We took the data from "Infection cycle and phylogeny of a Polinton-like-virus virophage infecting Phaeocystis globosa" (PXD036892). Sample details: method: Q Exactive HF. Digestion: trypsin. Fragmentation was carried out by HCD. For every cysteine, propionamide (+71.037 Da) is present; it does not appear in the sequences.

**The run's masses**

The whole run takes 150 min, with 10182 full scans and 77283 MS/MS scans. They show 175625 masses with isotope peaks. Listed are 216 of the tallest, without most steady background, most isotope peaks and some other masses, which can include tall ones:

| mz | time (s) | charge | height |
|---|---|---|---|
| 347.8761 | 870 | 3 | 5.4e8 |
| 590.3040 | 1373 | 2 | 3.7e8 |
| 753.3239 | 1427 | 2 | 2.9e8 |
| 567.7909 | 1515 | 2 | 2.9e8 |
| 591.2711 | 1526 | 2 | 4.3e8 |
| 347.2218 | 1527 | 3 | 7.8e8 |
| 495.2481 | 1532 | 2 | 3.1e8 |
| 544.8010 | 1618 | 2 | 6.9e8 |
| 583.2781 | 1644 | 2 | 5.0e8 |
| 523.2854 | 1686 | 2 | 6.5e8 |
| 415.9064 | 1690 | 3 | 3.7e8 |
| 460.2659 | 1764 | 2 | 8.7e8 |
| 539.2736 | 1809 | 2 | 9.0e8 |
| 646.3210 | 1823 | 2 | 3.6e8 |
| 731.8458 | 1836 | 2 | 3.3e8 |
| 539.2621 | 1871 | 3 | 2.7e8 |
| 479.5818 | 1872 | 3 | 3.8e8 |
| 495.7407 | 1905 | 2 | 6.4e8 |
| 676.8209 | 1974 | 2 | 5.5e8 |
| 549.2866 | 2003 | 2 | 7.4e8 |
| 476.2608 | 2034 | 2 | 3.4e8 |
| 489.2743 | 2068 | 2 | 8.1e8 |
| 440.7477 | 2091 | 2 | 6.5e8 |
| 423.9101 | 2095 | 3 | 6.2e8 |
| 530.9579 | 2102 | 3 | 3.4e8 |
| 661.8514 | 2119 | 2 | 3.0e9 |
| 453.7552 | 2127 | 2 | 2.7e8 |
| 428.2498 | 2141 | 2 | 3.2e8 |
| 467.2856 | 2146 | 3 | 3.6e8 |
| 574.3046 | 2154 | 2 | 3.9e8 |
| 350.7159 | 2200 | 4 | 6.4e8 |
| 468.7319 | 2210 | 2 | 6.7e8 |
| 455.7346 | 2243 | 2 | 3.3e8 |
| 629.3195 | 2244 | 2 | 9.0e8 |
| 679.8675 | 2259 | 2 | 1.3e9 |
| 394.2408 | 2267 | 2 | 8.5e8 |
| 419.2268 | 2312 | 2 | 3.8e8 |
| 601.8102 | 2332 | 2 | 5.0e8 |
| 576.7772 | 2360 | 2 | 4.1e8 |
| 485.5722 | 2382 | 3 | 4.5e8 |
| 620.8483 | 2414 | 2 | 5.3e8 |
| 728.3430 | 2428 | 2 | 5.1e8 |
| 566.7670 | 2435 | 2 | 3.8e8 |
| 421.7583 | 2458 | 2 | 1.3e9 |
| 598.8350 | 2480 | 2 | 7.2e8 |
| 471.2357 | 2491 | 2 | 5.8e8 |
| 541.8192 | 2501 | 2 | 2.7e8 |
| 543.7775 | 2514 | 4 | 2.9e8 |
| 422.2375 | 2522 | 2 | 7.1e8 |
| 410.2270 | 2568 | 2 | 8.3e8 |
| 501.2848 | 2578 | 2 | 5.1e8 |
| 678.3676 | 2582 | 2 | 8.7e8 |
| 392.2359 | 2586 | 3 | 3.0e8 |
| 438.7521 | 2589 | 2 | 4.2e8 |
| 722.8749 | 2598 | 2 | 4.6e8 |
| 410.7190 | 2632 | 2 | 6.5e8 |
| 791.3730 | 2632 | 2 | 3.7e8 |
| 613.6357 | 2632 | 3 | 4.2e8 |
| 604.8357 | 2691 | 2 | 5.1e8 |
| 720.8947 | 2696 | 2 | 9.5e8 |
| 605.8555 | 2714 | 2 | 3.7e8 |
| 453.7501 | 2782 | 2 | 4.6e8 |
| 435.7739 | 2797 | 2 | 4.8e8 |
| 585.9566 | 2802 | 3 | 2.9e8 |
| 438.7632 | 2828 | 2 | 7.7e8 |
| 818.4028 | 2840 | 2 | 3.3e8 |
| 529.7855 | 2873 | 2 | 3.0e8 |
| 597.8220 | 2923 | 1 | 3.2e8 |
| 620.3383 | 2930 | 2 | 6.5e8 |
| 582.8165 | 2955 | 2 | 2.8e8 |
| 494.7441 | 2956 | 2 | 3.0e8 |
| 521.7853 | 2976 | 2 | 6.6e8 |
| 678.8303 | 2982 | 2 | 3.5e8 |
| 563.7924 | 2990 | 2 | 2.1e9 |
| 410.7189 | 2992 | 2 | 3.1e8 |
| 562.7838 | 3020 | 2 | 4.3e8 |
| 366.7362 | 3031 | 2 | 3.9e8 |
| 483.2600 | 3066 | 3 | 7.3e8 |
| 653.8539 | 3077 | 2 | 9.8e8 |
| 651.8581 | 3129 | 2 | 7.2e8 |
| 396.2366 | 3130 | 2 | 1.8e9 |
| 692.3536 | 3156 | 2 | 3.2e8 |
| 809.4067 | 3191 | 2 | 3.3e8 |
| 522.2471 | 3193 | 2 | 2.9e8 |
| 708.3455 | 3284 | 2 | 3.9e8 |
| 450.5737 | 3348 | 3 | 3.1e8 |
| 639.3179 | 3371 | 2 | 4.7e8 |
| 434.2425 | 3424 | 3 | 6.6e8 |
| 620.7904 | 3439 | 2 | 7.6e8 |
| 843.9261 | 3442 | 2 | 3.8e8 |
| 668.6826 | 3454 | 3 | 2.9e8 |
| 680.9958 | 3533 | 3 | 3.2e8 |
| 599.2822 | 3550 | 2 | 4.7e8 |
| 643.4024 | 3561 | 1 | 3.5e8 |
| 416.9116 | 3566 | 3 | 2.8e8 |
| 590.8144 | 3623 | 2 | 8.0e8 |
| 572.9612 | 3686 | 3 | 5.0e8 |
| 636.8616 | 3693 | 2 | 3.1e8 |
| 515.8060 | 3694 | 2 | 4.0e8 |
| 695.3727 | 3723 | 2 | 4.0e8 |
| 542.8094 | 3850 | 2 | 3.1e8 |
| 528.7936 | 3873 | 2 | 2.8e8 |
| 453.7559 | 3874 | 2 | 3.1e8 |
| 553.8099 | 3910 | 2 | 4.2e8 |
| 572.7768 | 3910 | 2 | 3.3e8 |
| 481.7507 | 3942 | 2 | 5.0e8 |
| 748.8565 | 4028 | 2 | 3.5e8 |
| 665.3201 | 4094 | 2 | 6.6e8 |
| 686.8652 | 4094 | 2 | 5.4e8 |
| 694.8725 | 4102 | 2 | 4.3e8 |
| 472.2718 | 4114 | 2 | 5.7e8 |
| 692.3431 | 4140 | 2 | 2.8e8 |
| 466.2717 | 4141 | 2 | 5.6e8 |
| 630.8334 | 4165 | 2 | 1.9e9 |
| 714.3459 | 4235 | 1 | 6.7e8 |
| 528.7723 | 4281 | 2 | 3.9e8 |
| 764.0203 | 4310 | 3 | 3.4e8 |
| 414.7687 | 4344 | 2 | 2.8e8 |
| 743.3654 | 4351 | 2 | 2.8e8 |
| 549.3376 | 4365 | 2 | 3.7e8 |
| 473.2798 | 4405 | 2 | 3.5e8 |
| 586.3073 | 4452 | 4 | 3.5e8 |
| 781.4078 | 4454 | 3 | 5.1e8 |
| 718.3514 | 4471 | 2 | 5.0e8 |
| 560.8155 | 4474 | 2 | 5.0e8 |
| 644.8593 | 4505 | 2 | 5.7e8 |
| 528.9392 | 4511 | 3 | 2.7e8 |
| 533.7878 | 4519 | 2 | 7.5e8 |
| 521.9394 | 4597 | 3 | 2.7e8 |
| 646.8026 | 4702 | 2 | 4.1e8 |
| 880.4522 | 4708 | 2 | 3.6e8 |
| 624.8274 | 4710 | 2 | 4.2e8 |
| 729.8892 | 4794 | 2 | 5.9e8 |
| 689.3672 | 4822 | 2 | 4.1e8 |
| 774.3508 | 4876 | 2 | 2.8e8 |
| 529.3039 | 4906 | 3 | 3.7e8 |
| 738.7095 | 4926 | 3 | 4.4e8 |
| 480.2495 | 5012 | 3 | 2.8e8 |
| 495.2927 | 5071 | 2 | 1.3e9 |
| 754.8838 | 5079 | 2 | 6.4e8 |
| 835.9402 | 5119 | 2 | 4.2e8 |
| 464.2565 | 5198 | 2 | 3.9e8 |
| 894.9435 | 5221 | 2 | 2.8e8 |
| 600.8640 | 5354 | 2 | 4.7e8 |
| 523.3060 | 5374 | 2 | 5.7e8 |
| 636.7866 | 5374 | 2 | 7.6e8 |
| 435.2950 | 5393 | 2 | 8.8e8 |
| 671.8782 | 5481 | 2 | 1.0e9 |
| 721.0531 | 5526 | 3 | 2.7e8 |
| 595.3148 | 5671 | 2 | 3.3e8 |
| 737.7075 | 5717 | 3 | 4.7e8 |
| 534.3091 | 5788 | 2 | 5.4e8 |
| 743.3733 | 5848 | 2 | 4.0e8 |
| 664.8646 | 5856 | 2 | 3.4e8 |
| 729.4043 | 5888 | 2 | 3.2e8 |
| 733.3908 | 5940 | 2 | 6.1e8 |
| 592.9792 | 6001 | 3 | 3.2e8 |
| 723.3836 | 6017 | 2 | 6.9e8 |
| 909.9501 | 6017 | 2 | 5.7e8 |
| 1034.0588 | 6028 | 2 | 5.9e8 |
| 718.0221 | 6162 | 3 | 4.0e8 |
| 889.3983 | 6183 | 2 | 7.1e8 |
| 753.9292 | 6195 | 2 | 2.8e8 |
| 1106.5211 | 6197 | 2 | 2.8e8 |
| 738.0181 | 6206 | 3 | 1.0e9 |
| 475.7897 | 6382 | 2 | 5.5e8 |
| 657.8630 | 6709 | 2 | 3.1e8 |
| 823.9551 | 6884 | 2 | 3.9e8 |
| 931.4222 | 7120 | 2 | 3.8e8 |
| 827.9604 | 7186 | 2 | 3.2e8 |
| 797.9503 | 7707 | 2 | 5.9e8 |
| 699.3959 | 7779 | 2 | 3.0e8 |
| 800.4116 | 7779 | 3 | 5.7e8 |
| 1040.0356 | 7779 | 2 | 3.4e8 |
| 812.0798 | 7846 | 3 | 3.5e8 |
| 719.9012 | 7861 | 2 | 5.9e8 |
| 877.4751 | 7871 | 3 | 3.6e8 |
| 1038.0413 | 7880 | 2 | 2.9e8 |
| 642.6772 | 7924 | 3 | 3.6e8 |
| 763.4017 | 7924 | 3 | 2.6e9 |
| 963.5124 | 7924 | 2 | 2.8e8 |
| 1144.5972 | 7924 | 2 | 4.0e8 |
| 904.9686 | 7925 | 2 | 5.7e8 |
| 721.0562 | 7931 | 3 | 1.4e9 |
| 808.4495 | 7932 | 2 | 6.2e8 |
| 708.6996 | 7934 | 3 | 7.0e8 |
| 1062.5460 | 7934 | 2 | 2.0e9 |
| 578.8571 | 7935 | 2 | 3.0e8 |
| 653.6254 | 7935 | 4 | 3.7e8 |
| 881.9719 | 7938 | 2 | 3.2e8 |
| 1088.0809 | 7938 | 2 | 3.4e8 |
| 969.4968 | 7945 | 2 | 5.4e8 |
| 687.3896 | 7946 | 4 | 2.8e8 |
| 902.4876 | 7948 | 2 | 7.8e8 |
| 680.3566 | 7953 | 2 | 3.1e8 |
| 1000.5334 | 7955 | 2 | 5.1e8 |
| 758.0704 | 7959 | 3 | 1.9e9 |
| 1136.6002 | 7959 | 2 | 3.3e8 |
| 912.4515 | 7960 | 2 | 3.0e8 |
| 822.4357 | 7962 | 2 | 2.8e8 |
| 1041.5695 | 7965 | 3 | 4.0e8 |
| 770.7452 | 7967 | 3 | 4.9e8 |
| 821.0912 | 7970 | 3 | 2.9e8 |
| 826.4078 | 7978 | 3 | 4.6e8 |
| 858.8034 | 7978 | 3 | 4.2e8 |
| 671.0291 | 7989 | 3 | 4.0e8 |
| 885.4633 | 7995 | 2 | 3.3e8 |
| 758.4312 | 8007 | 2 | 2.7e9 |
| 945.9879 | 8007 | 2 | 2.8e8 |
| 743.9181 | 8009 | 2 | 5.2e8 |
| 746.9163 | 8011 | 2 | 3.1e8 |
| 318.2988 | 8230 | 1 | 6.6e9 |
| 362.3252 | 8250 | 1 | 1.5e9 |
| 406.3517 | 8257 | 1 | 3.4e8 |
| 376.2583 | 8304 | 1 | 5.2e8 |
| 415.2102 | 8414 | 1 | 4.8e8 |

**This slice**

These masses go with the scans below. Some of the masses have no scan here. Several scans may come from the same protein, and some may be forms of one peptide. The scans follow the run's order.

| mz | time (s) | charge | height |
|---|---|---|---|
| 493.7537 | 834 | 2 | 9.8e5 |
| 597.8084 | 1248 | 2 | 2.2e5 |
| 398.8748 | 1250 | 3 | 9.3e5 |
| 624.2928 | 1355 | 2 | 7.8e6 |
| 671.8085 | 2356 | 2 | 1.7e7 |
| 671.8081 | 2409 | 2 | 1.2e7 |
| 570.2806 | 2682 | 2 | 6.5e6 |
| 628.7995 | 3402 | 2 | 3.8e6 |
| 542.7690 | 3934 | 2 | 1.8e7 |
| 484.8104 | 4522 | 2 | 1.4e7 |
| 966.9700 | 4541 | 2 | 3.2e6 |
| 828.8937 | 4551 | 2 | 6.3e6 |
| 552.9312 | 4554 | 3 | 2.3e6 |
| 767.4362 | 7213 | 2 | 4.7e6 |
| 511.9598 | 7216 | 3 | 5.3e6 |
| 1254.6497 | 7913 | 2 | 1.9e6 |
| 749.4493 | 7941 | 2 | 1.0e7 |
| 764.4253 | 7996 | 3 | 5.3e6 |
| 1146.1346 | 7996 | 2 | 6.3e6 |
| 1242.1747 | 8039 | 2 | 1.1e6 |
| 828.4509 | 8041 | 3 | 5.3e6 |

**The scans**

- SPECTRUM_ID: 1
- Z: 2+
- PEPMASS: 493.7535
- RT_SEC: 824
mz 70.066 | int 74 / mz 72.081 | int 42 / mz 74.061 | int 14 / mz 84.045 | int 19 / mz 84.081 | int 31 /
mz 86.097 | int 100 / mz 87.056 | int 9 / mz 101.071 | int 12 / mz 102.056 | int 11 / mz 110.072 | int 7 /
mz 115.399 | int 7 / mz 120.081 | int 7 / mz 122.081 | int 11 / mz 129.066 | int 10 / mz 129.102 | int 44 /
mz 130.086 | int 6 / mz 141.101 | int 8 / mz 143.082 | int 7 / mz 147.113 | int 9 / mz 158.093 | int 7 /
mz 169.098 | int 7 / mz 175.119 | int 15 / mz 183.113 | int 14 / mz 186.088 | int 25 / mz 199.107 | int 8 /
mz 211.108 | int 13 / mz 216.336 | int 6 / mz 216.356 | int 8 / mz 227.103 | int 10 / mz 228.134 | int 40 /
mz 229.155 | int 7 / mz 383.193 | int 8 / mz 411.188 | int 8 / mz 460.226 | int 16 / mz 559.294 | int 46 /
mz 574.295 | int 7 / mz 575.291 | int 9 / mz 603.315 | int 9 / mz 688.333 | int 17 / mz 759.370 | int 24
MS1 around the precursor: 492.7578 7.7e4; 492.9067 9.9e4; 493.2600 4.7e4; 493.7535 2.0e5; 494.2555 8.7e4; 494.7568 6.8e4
Fragment matches: y(1)+ 175.119; y(4)+ 460.226; y(5)+ 559.294; y(6)+ 688.333; y(7)+ 759.370; b(2)+ 228.134; y(1)-NH3+ 158.093; b(2)-NH3+ 211.108; b(4)-NH3+ 411.188; NA internal 186.088; V immonium 72.081; E-H2O immonium 84.045; L/I immonium 86.097; N immonium 87.056; E immonium 102.056
Candidate: LNAEVNNGR (prob. 0.90)

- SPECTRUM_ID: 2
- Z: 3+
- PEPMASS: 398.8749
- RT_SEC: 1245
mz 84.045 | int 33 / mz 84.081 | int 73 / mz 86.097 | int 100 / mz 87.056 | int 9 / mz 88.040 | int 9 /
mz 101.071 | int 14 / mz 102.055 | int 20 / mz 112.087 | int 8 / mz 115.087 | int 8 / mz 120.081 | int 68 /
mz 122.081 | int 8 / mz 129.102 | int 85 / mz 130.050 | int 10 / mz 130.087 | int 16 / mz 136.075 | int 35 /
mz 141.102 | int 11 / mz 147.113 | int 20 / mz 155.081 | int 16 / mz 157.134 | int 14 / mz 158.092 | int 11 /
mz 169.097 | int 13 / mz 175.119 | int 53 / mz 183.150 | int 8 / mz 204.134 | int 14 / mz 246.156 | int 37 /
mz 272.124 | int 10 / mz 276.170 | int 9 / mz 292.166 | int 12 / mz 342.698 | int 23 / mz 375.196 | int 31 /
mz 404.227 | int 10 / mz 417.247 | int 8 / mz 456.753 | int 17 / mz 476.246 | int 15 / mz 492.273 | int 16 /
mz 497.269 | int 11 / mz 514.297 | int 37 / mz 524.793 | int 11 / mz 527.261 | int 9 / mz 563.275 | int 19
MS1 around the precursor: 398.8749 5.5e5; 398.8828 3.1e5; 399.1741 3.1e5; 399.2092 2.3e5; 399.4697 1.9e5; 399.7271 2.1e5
Fragment matches: y(1)+ 175.119; y(2)+ 246.156; y(3)+ 375.196; y(4)+ 476.246; y(5)+ 563.275; b(2)+ 276.170; b(3)+ 404.227; y(1)-NH3+ 158.092; E-H2O immonium 84.045; K-NH3 immonium 84.081; L/I immonium 86.097; D immonium 88.040; Q immonium 101.071; E immonium 102.055; R-NH3 immonium 112.087; F immonium 120.081
Candidate: FKQLDSTEAR (prob. 0.99)

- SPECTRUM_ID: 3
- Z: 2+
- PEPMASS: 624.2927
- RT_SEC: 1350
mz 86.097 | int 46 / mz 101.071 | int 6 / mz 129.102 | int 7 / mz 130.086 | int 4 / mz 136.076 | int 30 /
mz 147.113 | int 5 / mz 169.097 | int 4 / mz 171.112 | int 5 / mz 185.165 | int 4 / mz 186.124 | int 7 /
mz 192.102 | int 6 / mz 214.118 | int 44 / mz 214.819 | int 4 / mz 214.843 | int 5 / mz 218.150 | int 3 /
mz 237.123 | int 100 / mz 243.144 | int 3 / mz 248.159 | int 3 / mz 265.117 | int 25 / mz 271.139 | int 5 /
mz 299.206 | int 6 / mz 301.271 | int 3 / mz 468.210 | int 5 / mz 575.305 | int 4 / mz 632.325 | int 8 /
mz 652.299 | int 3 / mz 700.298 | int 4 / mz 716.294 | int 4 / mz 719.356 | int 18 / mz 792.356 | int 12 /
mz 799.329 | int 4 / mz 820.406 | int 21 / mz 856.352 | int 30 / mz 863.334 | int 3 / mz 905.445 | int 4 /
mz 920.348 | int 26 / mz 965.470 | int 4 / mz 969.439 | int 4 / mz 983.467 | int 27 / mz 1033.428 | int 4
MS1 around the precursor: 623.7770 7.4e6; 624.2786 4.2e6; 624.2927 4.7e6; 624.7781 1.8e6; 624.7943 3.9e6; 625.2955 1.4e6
Fragment matches: y(1)+ 147.113; y(2)+ 248.159; y(5)+ 575.305; y(6)+ 632.325; y(7)+ 719.356; y(8)+ 820.406; y(9)+ 983.467; b(2)+ 265.117; y(1)-H2O+ 129.102; y(1)-NH3+ 130.086; y(9)-H2O+ 965.470; a(2)+ 237.123; Y immonium 136.076
Candidate: TYYTSGPTETK (prob. 0.99)

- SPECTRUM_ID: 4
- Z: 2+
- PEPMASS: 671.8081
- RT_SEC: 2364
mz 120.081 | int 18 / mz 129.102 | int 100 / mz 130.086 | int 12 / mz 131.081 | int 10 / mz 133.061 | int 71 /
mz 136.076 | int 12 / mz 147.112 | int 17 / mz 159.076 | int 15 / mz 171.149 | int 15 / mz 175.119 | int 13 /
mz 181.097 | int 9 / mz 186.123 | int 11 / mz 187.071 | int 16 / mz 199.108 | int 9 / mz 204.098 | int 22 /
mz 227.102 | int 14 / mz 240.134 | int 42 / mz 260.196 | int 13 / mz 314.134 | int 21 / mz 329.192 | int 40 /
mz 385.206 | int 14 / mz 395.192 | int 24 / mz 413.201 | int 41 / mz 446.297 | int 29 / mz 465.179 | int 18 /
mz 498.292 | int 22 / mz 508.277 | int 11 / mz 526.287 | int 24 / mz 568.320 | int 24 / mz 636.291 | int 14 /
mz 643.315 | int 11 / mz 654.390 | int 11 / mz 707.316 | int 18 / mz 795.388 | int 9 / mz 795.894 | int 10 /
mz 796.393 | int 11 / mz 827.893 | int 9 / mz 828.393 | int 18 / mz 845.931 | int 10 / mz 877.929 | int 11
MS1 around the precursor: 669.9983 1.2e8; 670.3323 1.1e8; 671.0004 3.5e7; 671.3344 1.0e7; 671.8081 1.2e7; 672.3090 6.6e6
Fragment matches: y(1)+ 133.061; y(2)+ 204.098; y(6)+ 636.291; b(7)+ 707.316; y(2)-NH3+ 187.071; b(7)-CH4SO+ 643.315; PGYM(+15.99) internal 465.179; F immonium 120.081; Y immonium 136.076
Candidate: GGKPGYM(+15.99)PTFSAN (prob. 0.30); or GGKP(+15.99)GYMPTFSAN (prob. 0.30)
Same sequence; the site is what is uncertain.

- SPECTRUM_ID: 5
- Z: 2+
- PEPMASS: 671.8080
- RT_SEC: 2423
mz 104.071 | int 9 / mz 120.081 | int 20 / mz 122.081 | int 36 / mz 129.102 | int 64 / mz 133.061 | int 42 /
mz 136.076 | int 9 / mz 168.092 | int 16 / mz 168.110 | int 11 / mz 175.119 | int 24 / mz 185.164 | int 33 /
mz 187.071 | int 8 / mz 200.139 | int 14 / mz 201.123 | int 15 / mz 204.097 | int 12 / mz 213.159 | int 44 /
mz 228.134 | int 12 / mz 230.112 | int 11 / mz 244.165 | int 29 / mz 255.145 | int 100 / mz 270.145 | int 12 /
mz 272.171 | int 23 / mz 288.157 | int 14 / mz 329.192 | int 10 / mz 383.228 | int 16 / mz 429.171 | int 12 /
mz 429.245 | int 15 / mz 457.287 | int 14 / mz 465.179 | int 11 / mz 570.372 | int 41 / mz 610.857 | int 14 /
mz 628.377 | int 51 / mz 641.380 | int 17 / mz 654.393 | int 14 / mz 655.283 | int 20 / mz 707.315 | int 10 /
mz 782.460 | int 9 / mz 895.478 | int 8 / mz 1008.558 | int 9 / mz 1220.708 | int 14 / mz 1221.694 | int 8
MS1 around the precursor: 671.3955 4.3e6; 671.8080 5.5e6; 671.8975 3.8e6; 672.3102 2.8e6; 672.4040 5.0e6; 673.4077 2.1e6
Fragment matches: y(1)+ 133.061; y(2)+ 204.097; b(7)+ 707.315; y(2)-NH3+ 187.071; F immonium 120.081; Y immonium 136.076
Candidate: GGKPGYM(+15.99)PTFSAN (prob. 0.40); or GGKP(+15.99)GYMPTFSAN (prob. 0.25)
Same sequence; the site is what is uncertain.

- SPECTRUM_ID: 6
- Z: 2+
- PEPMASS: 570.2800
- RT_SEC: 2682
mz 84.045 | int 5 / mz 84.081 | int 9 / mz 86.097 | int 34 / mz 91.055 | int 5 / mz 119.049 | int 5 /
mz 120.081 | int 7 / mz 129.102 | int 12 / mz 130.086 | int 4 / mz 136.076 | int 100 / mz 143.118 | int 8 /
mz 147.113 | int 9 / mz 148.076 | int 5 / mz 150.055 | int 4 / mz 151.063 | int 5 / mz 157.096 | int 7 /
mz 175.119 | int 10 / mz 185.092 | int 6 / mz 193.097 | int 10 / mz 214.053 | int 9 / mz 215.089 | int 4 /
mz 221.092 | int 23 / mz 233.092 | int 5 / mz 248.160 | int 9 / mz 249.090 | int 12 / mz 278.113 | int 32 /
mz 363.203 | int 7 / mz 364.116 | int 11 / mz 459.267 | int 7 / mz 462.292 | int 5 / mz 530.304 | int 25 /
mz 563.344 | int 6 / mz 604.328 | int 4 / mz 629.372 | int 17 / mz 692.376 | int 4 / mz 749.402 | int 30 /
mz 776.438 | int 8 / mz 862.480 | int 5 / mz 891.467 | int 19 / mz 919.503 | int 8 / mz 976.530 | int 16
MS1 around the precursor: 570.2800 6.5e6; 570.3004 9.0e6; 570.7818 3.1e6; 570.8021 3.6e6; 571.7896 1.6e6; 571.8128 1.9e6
Fragment matches: y(1)+ 175.119; y(5)+ 459.267; y(6)+ 530.304; y(7)+ 629.372; y(8)+ 776.438; y(9)+ 891.467; b(2)+ 249.090; b(3)+ 364.116; b(2)-CH4SO+ 185.092; a(2)+ 221.092; F immonium 120.081
Candidate: TM(+15.99)DFVAAAAAR (prob. 0.99)

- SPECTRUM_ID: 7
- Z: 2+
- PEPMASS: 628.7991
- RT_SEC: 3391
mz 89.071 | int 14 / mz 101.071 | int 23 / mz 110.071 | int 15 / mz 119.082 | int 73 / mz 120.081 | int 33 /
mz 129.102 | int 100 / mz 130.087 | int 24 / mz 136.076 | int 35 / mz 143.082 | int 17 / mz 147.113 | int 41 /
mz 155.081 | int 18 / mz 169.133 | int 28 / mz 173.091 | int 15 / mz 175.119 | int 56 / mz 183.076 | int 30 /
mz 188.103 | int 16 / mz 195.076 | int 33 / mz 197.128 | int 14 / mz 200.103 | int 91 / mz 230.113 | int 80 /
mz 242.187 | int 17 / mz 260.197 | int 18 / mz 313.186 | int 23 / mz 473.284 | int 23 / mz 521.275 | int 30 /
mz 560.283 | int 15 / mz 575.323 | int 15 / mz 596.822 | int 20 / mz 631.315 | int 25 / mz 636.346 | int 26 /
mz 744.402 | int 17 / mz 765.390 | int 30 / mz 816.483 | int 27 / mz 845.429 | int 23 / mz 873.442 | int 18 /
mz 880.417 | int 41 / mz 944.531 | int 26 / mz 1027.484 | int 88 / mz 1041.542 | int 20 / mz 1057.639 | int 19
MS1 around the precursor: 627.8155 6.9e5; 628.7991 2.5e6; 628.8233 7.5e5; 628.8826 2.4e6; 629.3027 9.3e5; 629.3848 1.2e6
Fragment matches: y(1)+ 175.119; y(5)+ 473.284; y(6)+ 636.346; y(7)+ 765.390; y(8)+ 880.417; y(9)+ 1027.484; b(2)+ 230.113; AAG internal 200.103; Q immonium 101.071; F immonium 120.081; Y immonium 136.076
Candidate: TQFDEYAAGVR (prob. 0.99)

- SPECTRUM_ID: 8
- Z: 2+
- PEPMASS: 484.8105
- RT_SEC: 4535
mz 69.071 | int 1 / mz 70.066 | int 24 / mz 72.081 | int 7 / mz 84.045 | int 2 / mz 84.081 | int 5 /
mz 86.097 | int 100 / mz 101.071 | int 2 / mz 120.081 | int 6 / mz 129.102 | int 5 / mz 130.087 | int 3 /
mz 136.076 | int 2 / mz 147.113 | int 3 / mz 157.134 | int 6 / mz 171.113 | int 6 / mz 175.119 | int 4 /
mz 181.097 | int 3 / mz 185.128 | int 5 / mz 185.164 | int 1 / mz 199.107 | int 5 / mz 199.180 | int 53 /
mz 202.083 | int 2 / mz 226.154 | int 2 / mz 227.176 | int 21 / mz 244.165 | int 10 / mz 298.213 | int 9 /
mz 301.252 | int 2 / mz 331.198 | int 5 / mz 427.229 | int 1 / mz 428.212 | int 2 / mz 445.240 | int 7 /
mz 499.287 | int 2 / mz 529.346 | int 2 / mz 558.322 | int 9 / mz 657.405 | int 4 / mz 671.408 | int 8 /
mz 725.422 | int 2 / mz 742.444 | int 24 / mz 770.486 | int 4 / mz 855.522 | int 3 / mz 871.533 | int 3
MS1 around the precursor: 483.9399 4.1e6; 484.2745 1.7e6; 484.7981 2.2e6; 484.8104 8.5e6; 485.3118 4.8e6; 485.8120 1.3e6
Fragment matches: y(1)+ 147.113; y(2)+ 244.165; y(3)+ 331.198; y(4)+ 445.240; y(5)+ 558.322; y(6)+ 671.408; y(7)+ 742.444; y(8)+ 855.522; b(2)+ 227.176; b(3)+ 298.213; y(1)-H2O+ 129.102; y(1)-NH3+ 130.087; y(2)-H2O+ 226.154; y(4)-H2O+ 427.229; y(4)-NH3+ 428.212; y(7)-NH3+ 725.422; a(2)+ 199.180; LA-CO internal 157.134; LA internal 185.128; NS internal 202.083; P immonium 70.066; K-NH3 immonium 84.081; L/I immonium 86.097
Candidate: LLALLNSPK (prob. 0.99)

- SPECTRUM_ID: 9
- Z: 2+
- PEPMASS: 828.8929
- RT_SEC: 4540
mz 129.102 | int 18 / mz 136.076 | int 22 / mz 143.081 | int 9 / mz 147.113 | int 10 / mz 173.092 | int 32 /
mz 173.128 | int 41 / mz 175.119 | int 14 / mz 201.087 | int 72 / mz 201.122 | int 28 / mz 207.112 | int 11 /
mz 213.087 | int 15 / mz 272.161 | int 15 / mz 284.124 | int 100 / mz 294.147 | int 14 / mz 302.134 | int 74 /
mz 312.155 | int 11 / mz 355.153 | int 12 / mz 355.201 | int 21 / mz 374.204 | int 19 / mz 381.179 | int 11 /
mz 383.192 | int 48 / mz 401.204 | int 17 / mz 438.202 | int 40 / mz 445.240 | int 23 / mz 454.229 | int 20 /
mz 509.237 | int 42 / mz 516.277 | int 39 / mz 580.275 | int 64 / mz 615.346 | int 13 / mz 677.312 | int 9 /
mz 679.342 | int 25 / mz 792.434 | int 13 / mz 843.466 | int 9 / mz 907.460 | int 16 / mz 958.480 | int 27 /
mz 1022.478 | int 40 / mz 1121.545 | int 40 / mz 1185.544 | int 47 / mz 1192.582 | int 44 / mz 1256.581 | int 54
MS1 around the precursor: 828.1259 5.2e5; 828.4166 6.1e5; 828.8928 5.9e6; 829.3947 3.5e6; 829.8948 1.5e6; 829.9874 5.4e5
Fragment matches: y(1)+ 147.113; y(2)+ 294.147; y(3)+ 381.179; y(4)+ 438.202; y(5)+ 509.237; y(6)+ 580.275; y(7)+ 679.342; y(8)+ 792.434; y(9)+ 907.460; y(9)++ 454.229; y(10)+ 1022.478; y(11)+ 1185.544; y(12)+ 1256.581; b(2)+ 201.087; b(3)+ 302.134; b(4)+ 401.204; y(1)-H2O+ 129.102; y(4)-CH4SO+ 374.204; y(5)-CH4SO+ 445.240; y(6)-CH4SO+ 516.277; y(7)-CH4SO+ 615.346; y(10)-CH4SO+ 958.480; y(11)-CH4SO+ 1121.545; y(12)-CH4SO+ 1192.582; b(3)-H2O+ 284.124; b(4)-H2O+ 383.192; a(2)+ 173.092; AA internal 143.081; TV-CO internal 173.128; TV internal 201.122; TVA internal 272.161; Y immonium 136.076
Candidate: AETVAYDDLVAAGSM(+15.99)K (prob. 0.99)

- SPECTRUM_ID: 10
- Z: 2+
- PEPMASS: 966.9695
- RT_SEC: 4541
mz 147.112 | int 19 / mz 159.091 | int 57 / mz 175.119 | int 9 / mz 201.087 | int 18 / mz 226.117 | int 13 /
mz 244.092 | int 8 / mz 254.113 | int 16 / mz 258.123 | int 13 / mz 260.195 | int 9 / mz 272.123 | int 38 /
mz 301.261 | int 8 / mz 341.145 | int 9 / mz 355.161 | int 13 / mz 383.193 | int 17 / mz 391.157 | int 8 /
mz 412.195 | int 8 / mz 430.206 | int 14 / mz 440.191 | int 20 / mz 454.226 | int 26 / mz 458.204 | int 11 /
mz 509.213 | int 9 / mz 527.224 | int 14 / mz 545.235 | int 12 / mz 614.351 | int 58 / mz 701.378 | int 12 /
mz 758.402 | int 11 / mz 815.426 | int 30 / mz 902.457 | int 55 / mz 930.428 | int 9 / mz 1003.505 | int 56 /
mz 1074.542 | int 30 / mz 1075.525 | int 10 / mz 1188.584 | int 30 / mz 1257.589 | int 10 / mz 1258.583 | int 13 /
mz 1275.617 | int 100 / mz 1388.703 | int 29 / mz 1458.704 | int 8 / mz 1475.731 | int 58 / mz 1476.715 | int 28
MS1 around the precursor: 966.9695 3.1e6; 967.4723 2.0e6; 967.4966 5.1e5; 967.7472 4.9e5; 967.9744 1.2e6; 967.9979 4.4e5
Fragment matches: no assignments
Candidate: no reliable match

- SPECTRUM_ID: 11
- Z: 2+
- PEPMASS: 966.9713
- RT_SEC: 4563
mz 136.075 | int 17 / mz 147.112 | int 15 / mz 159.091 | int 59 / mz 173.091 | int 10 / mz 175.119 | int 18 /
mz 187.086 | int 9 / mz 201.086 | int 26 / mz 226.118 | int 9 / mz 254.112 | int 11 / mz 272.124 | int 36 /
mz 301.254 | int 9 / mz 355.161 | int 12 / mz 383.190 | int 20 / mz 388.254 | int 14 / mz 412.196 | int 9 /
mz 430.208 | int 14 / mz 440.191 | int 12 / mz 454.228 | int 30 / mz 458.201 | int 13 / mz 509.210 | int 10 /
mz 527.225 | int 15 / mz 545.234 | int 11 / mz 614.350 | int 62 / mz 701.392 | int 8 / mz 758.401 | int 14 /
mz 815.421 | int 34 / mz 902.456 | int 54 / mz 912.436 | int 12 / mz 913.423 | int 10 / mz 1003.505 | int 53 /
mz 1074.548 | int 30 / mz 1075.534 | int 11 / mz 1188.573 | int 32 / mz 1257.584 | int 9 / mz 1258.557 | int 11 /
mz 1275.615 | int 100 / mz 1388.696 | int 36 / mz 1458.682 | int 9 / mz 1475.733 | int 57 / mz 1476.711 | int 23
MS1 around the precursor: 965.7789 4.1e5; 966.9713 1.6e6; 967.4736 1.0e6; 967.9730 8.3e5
Fragment matches: no assignments
Candidate: unassigned

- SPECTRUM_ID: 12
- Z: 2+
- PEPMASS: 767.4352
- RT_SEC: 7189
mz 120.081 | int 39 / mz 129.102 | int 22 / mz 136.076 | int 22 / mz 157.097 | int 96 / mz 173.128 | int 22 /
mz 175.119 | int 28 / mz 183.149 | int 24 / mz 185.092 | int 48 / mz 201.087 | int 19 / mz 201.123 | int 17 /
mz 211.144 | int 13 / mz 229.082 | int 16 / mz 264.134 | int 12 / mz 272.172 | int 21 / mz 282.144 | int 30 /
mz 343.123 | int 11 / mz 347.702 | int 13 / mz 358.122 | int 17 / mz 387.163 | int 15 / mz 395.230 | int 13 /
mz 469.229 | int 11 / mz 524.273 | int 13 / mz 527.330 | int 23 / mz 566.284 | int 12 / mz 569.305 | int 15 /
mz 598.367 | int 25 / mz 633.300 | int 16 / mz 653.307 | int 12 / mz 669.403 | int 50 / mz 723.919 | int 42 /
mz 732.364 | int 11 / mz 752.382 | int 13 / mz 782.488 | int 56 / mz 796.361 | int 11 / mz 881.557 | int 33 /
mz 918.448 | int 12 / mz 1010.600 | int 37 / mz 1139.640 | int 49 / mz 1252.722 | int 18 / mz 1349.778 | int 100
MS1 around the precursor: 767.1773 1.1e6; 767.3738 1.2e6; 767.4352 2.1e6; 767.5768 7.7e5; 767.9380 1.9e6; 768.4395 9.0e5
Fragment matches: y(1)+ 175.119; y(2)+ 272.172; y(5)+ 527.330; y(6)+ 598.367; y(7)+ 669.403; y(8)+ 782.488; y(9)+ 881.557; y(10)+ 1010.600; y(11)+ 1139.640; y(12)+ 1252.722; y(13)+ 1349.778; y(14)++ 723.919; b(2)+ 185.092; b(3)+ 282.144; b(4)+ 395.230; b(5)+ 524.273; b(6)+ 653.307; b(7)+ 752.382; b(3)-H2O+ 264.134; a(2)+ 157.097; PI-CO internal 183.149; PI internal 211.144; PIEE internal 469.229; PPIEE internal 566.284
Candidate: SPPIEEVIAAGVVPR (prob. 0.99)

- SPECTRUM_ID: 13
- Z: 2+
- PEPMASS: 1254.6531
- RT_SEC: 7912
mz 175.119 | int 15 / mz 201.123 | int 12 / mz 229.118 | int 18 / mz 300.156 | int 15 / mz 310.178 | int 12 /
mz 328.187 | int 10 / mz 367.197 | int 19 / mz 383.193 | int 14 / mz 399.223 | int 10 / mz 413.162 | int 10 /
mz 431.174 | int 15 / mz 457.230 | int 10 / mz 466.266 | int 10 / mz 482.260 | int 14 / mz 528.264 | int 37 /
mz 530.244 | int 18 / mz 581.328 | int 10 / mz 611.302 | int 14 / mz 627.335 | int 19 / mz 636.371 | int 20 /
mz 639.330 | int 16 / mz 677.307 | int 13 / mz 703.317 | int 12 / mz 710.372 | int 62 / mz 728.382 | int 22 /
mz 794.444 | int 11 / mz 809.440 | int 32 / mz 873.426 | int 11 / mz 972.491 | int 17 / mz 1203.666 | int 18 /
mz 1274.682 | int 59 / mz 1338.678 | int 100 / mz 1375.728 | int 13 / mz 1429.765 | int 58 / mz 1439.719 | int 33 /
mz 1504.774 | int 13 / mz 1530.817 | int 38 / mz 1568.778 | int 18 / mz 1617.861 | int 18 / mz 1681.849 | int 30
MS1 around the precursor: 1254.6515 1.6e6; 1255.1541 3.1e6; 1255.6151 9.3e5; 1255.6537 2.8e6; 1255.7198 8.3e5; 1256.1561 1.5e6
Fragment matches: y(2)+ 310.178; y(7)+ 794.444; y(12)+ 1203.666; y(14)+ 1429.765; y(15)+ 1530.817; b(4)+ 431.174; b(5)+ 530.244; b(6)+ 677.307; b(4)-H2O+ 413.162
Candidate: DVSEVFSTITPEPVAAASLGQVYK (prob. 0.90)

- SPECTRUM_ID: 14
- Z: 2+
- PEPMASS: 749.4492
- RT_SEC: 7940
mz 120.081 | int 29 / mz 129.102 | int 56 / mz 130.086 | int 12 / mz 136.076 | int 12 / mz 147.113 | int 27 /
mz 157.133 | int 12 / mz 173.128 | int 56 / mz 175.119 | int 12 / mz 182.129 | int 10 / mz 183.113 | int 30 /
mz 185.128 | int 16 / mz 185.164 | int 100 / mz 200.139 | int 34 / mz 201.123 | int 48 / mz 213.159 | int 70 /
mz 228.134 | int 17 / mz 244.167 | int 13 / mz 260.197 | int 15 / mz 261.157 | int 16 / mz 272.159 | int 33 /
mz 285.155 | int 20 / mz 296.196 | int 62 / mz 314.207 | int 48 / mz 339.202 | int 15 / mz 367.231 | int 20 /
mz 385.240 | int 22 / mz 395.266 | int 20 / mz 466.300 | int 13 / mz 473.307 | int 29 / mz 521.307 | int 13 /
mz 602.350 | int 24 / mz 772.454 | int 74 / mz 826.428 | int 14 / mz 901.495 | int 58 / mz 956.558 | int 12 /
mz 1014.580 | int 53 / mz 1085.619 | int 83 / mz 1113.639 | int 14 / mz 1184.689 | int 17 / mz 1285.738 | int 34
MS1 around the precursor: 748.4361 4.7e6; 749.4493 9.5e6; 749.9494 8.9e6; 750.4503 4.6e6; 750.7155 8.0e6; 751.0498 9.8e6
Fragment matches: y(1)+ 147.113; y(2)+ 260.197; y(4)+ 473.307; y(5)+ 602.350; y(7)+ 772.454; y(8)+ 901.495; y(9)+ 1014.580; y(10)+ 1085.619; y(11)+ 1184.689; y(12)+ 1285.738; b(2)+ 213.159; b(3)+ 314.207; y(1)-H2O+ 129.102; y(1)-NH3+ 130.086; b(3)-H2O+ 296.196; b(4)-H2O+ 395.266; b(5)-H2O+ 466.300; a(2)+ 185.164; AL-CO internal 157.133; VT-CO internal 173.128; VT-H2O internal 183.113; AL internal 185.128; VT internal 201.123; TVA internal 272.159
Candidate: LVTVALEGIENVLK (prob. 0.99)

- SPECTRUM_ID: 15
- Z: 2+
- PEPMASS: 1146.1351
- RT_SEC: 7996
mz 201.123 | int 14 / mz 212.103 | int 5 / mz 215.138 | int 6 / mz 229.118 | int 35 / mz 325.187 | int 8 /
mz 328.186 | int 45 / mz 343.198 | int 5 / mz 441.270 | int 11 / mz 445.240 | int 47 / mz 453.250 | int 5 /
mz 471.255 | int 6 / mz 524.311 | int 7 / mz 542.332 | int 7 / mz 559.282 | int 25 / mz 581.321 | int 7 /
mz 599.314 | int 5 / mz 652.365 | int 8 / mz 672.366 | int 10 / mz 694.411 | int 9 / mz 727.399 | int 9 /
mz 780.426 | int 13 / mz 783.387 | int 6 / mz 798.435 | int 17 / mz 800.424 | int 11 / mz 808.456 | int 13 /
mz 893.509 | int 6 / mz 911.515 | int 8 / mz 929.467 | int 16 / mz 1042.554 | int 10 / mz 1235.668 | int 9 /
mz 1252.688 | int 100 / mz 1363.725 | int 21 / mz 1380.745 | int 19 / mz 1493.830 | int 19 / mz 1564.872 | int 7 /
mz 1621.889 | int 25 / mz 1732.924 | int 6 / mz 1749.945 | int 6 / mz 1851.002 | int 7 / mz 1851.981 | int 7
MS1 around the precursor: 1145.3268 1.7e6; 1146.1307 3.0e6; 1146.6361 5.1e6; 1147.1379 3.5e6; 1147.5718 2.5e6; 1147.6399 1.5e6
Fragment matches: y(4)+ 445.240; y(5)+ 559.282; y(6)+ 672.366; y(7)+ 800.424; y(8)+ 929.467; y(9)+ 1042.554; y(11)+ 1252.688; y(12)+ 1380.745; y(13)+ 1493.830; y(14)+ 1564.872; y(15)+ 1621.889; y(16)+ 1749.945; y(17)+ 1851.002; b(2)+ 229.118; b(3)+ 328.186; b(4)+ 441.270; b(7)+ 727.399; b(8)+ 798.435; b(9)+ 911.515; y(11)-NH3+ 1235.668; y(12)-NH3+ 1363.725; y(16)-NH3+ 1732.924; b(5)-H2O+ 524.311; b(6)-H2O+ 652.365; b(8)-H2O+ 780.426; b(9)-H2O+ 893.509; a(2)+ 201.123; NP internal 212.103; LT internal 215.138; LNP internal 325.187; LTQ internal 343.198; PLLEQL internal 694.411
Candidate: DLVLTQGALQPLLEQLNPNSK (prob. 0.99)

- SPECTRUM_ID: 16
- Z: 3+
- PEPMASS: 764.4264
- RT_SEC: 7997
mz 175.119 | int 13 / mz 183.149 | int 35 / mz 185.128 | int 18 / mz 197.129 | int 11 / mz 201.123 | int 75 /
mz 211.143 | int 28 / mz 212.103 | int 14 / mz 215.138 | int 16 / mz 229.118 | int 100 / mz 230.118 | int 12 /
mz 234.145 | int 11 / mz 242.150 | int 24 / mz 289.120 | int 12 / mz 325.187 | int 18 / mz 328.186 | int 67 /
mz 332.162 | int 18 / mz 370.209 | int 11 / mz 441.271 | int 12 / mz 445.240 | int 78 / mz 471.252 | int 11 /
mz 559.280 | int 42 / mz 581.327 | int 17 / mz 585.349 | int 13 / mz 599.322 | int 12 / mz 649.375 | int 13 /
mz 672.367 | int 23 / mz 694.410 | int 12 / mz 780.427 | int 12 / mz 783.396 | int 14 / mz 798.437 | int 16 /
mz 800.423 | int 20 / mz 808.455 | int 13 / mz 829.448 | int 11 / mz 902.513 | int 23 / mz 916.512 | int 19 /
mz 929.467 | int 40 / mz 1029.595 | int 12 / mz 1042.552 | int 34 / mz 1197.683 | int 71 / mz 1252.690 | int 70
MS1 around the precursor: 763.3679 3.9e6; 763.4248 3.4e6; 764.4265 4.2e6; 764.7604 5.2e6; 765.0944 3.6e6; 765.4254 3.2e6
The same neutral mass as scan 15, at another charge and at about the same time. Shared peaks include scan 15's b(8)+, y(4)+, y(5)+, y(6)+, y(7)+, y(8)+, y(9)+ and y(11)+.
Fragment matches: y(2)+ 234.145; y(4)+ 445.240; y(5)+ 559.280; y(6)+ 672.367; y(7)+ 800.423; y(8)+ 929.467; y(9)+ 1042.552; y(11)+ 1252.690; b(2)+ 229.118; b(3)+ 328.186; b(4)+ 441.271; b(8)+ 798.437; y(7)-NH3+ 783.396; b(8)-H2O+ 780.427; a(2)+ 201.123; PL-CO internal 183.149; AL internal 185.128; LT-H2O internal 197.129; PL internal 211.143; NP internal 212.103; LT internal 215.138; LQ internal 242.150; LNP internal 325.187; QGAL internal 370.209; PLLEQ internal 581.327; PLLEQL internal 694.410
Candidate: DLVLTQGALQPLLEQLNPNSK (prob. 0.99)

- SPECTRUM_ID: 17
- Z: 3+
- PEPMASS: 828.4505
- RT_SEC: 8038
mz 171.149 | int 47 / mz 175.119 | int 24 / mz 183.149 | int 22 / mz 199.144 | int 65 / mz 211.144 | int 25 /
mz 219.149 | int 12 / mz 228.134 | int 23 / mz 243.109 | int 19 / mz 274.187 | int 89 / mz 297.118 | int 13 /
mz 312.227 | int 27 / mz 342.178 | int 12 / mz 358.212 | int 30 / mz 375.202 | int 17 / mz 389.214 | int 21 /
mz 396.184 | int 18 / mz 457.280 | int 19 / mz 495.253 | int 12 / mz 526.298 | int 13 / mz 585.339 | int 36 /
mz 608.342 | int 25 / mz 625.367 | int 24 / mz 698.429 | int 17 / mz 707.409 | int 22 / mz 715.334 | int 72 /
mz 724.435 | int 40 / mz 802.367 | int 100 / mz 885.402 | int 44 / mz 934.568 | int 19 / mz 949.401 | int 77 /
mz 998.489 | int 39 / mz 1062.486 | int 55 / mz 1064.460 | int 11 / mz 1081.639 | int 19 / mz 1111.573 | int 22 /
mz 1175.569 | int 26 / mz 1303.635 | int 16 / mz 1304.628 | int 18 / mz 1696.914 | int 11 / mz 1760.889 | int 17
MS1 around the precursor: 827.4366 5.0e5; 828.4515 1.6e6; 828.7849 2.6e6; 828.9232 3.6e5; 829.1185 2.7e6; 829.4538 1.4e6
Fragment matches: y(1)+ 175.119; y(2)+ 274.187; y(3)+ 389.214; y(6)+ 715.334; y(7)+ 802.367; y(8)+ 949.401; y(9)+ 1062.486; y(10)+ 1175.569; y(11)+ 1303.635; b(2)+ 199.144; b(3)+ 312.227; b(7)+ 625.367; b(8)+ 724.435; b(10)+ 934.568; b(11)+ 1081.639; y(8)-CH4SO+ 885.402; y(9)-CH4SO+ 998.489; y(10)-CH4SO+ 1111.573; b(7)-NH3+ 608.342; b(8)-NH3+ 707.409; a(2)+ 171.149; PI-CO internal 183.149; PI internal 211.144; VQ internal 228.134; ANG internal 243.109; NGAV internal 342.178; PIF internal 358.212; FVQ internal 375.202; VPIF internal 457.280; PIFVQ internal 585.339; y(11)+ 13C 1304.628
Candidate: VVIANGAVPIFVQLLM(+15.99)SPNDDVR (prob. 0.99)

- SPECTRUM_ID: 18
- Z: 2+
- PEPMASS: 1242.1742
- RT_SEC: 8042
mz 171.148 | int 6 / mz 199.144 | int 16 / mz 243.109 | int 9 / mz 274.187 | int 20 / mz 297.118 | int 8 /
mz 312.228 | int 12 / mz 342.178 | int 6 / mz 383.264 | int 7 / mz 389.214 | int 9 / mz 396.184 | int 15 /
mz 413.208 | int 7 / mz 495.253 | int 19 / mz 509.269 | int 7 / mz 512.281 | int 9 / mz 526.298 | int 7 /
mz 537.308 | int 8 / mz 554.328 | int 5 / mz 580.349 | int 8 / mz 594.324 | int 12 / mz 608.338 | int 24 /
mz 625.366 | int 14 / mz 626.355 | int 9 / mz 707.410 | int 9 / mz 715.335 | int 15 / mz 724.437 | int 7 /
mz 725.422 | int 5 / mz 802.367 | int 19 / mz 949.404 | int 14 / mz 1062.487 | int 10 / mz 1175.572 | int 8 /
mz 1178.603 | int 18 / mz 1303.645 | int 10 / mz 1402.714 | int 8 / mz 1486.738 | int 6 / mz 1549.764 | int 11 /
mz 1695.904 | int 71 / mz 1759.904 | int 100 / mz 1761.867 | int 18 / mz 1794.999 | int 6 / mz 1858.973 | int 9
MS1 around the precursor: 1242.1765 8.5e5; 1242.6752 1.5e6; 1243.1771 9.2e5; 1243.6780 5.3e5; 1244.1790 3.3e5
The same neutral mass as scan 17, in a different charge state and at about the same time. The peaks in common include that scan's b(8)+, y(2)+, y(3)+, y(6)+, y(7)+, y(8)+, y(9)+ and y(10)+.
Fragment matches: y(2)+ 274.187; y(3)+ 389.214; y(6)+ 715.335; y(7)+ 802.367; y(8)+ 949.404; y(9)+ 1062.487; y(10)+ 1175.572; y(13)+ 1549.764; y(15)+ 1759.904; y(16)+ 1858.973; b(2)+ 199.144; b(3)+ 312.228; b(4)+ 383.264; b(6)+ 554.328; b(7)+ 625.366; b(8)+ 724.437; y(15)-CH4SO+ 1695.904; b(7)-NH3+ 608.338; b(8)-NH3+ 707.410; a(2)+ 171.148; ANG internal 243.109; NGAV internal 342.178
Candidate: VVIANGAVPIFVQLLM(+15.99)SPNDDVR (prob. 0.99)

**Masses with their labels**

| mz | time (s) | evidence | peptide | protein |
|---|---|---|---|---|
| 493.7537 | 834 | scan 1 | LNAEVNNGR | Chlorophyll a-b binding protein, chloroplastic (A0A7S0NE68) |
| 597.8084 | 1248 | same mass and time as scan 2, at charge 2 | FKQLDSTEAR | IBB domain-containing protein (A0A7S0HUQ3) |
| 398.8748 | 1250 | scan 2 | FKQLDSTEAR | IBB domain-containing protein (A0A7S0HUQ3) |
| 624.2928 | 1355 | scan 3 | TYYTSGPTETK | OBG-type G domain-containing protein (A0A7S0HHZ6) |
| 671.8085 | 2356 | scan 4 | GGKPGYM(+15.99)PTFSAN (only a guess) | Chlorophyll a-b binding protein, chloroplastic (A0A7S0NE68), if the peptide is right |
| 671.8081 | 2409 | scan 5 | GGKPGYM(+15.99)PTFSAN (only a guess) | Chlorophyll a-b binding protein, chloroplastic (A0A7S0NE68), if the peptide is right |
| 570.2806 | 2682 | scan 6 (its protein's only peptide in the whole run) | TM(+15.99)DFVAAAAAR | 2-C-methyl-D-erythritol 4-phosphate cytidylyltransferase, chloroplastic (A0A7S0EBA3) (rests on one peptide) |
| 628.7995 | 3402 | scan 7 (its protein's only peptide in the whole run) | TQFDEYAAGVR | Uncharacterized protein (A0A7S0ETL6) (rests on one peptide) |
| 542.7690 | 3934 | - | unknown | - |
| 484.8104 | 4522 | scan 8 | LLALLNSPK | IBB domain-containing protein (A0A7S0HUQ3) |
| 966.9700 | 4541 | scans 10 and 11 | unknown | - |
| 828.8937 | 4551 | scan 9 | AETVAYDDLVAAGSM(+15.99)K | OBG-type G domain-containing protein (A0A7S0HHZ6) |
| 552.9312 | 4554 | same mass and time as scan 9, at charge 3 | AETVAYDDLVAAGSM(+15.99)K | OBG-type G domain-containing protein (A0A7S0HHZ6) |
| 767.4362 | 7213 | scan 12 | SPPIEEVIAAGVVPR | IBB domain-containing protein (A0A7S0HUQ3) |
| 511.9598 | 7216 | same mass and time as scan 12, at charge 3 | SPPIEEVIAAGVVPR | IBB domain-containing protein (A0A7S0HUQ3) |
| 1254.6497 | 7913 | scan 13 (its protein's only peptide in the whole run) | DVSEVFSTITPEPVAAASLGQVYK | ABC1 atypical kinase-like domain-containing protein (A0A7S0HCP4) (rests on one peptide) |
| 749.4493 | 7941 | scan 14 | LVTVALEGIENVLK | IBB domain-containing protein (A0A7S0HUQ3) |
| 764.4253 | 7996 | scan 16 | DLVLTQGALQPLLEQLNPNSK | IBB domain-containing protein (A0A7S0HUQ3) |
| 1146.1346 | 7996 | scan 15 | DLVLTQGALQPLLEQLNPNSK | IBB domain-containing protein (A0A7S0HUQ3) |
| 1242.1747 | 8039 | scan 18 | VVIANGAVPIFVQLLM(+15.99)SPNDDVR | IBB domain-containing protein (A0A7S0HUQ3) |
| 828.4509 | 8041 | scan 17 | VVIANGAVPIFVQLLM(+15.99)SPNDDVR | IBB domain-containing protein (A0A7S0HUQ3) |

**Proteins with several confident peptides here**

- Scans 2, 8, 12, 14, 15, 16, 17 and 18: 6 peptides of IBB domain-containing protein (PANT1444_LOCUS16721, A0A7S0HUQ3, Phaeocystis antarctica). These scans cover residues 16-25, 109-123, 157-179, 198-218, 335-343 and 431-444 of its 526 residues.
- Scans 3 and 9: 2 peptides of OBG-type G domain-containing protein (PANT1444_LOCUS7482, A0A7S0HHZ6, Phaeocystis antarctica). These scans cover residues 327-337 and 365-380 of its 408 residues.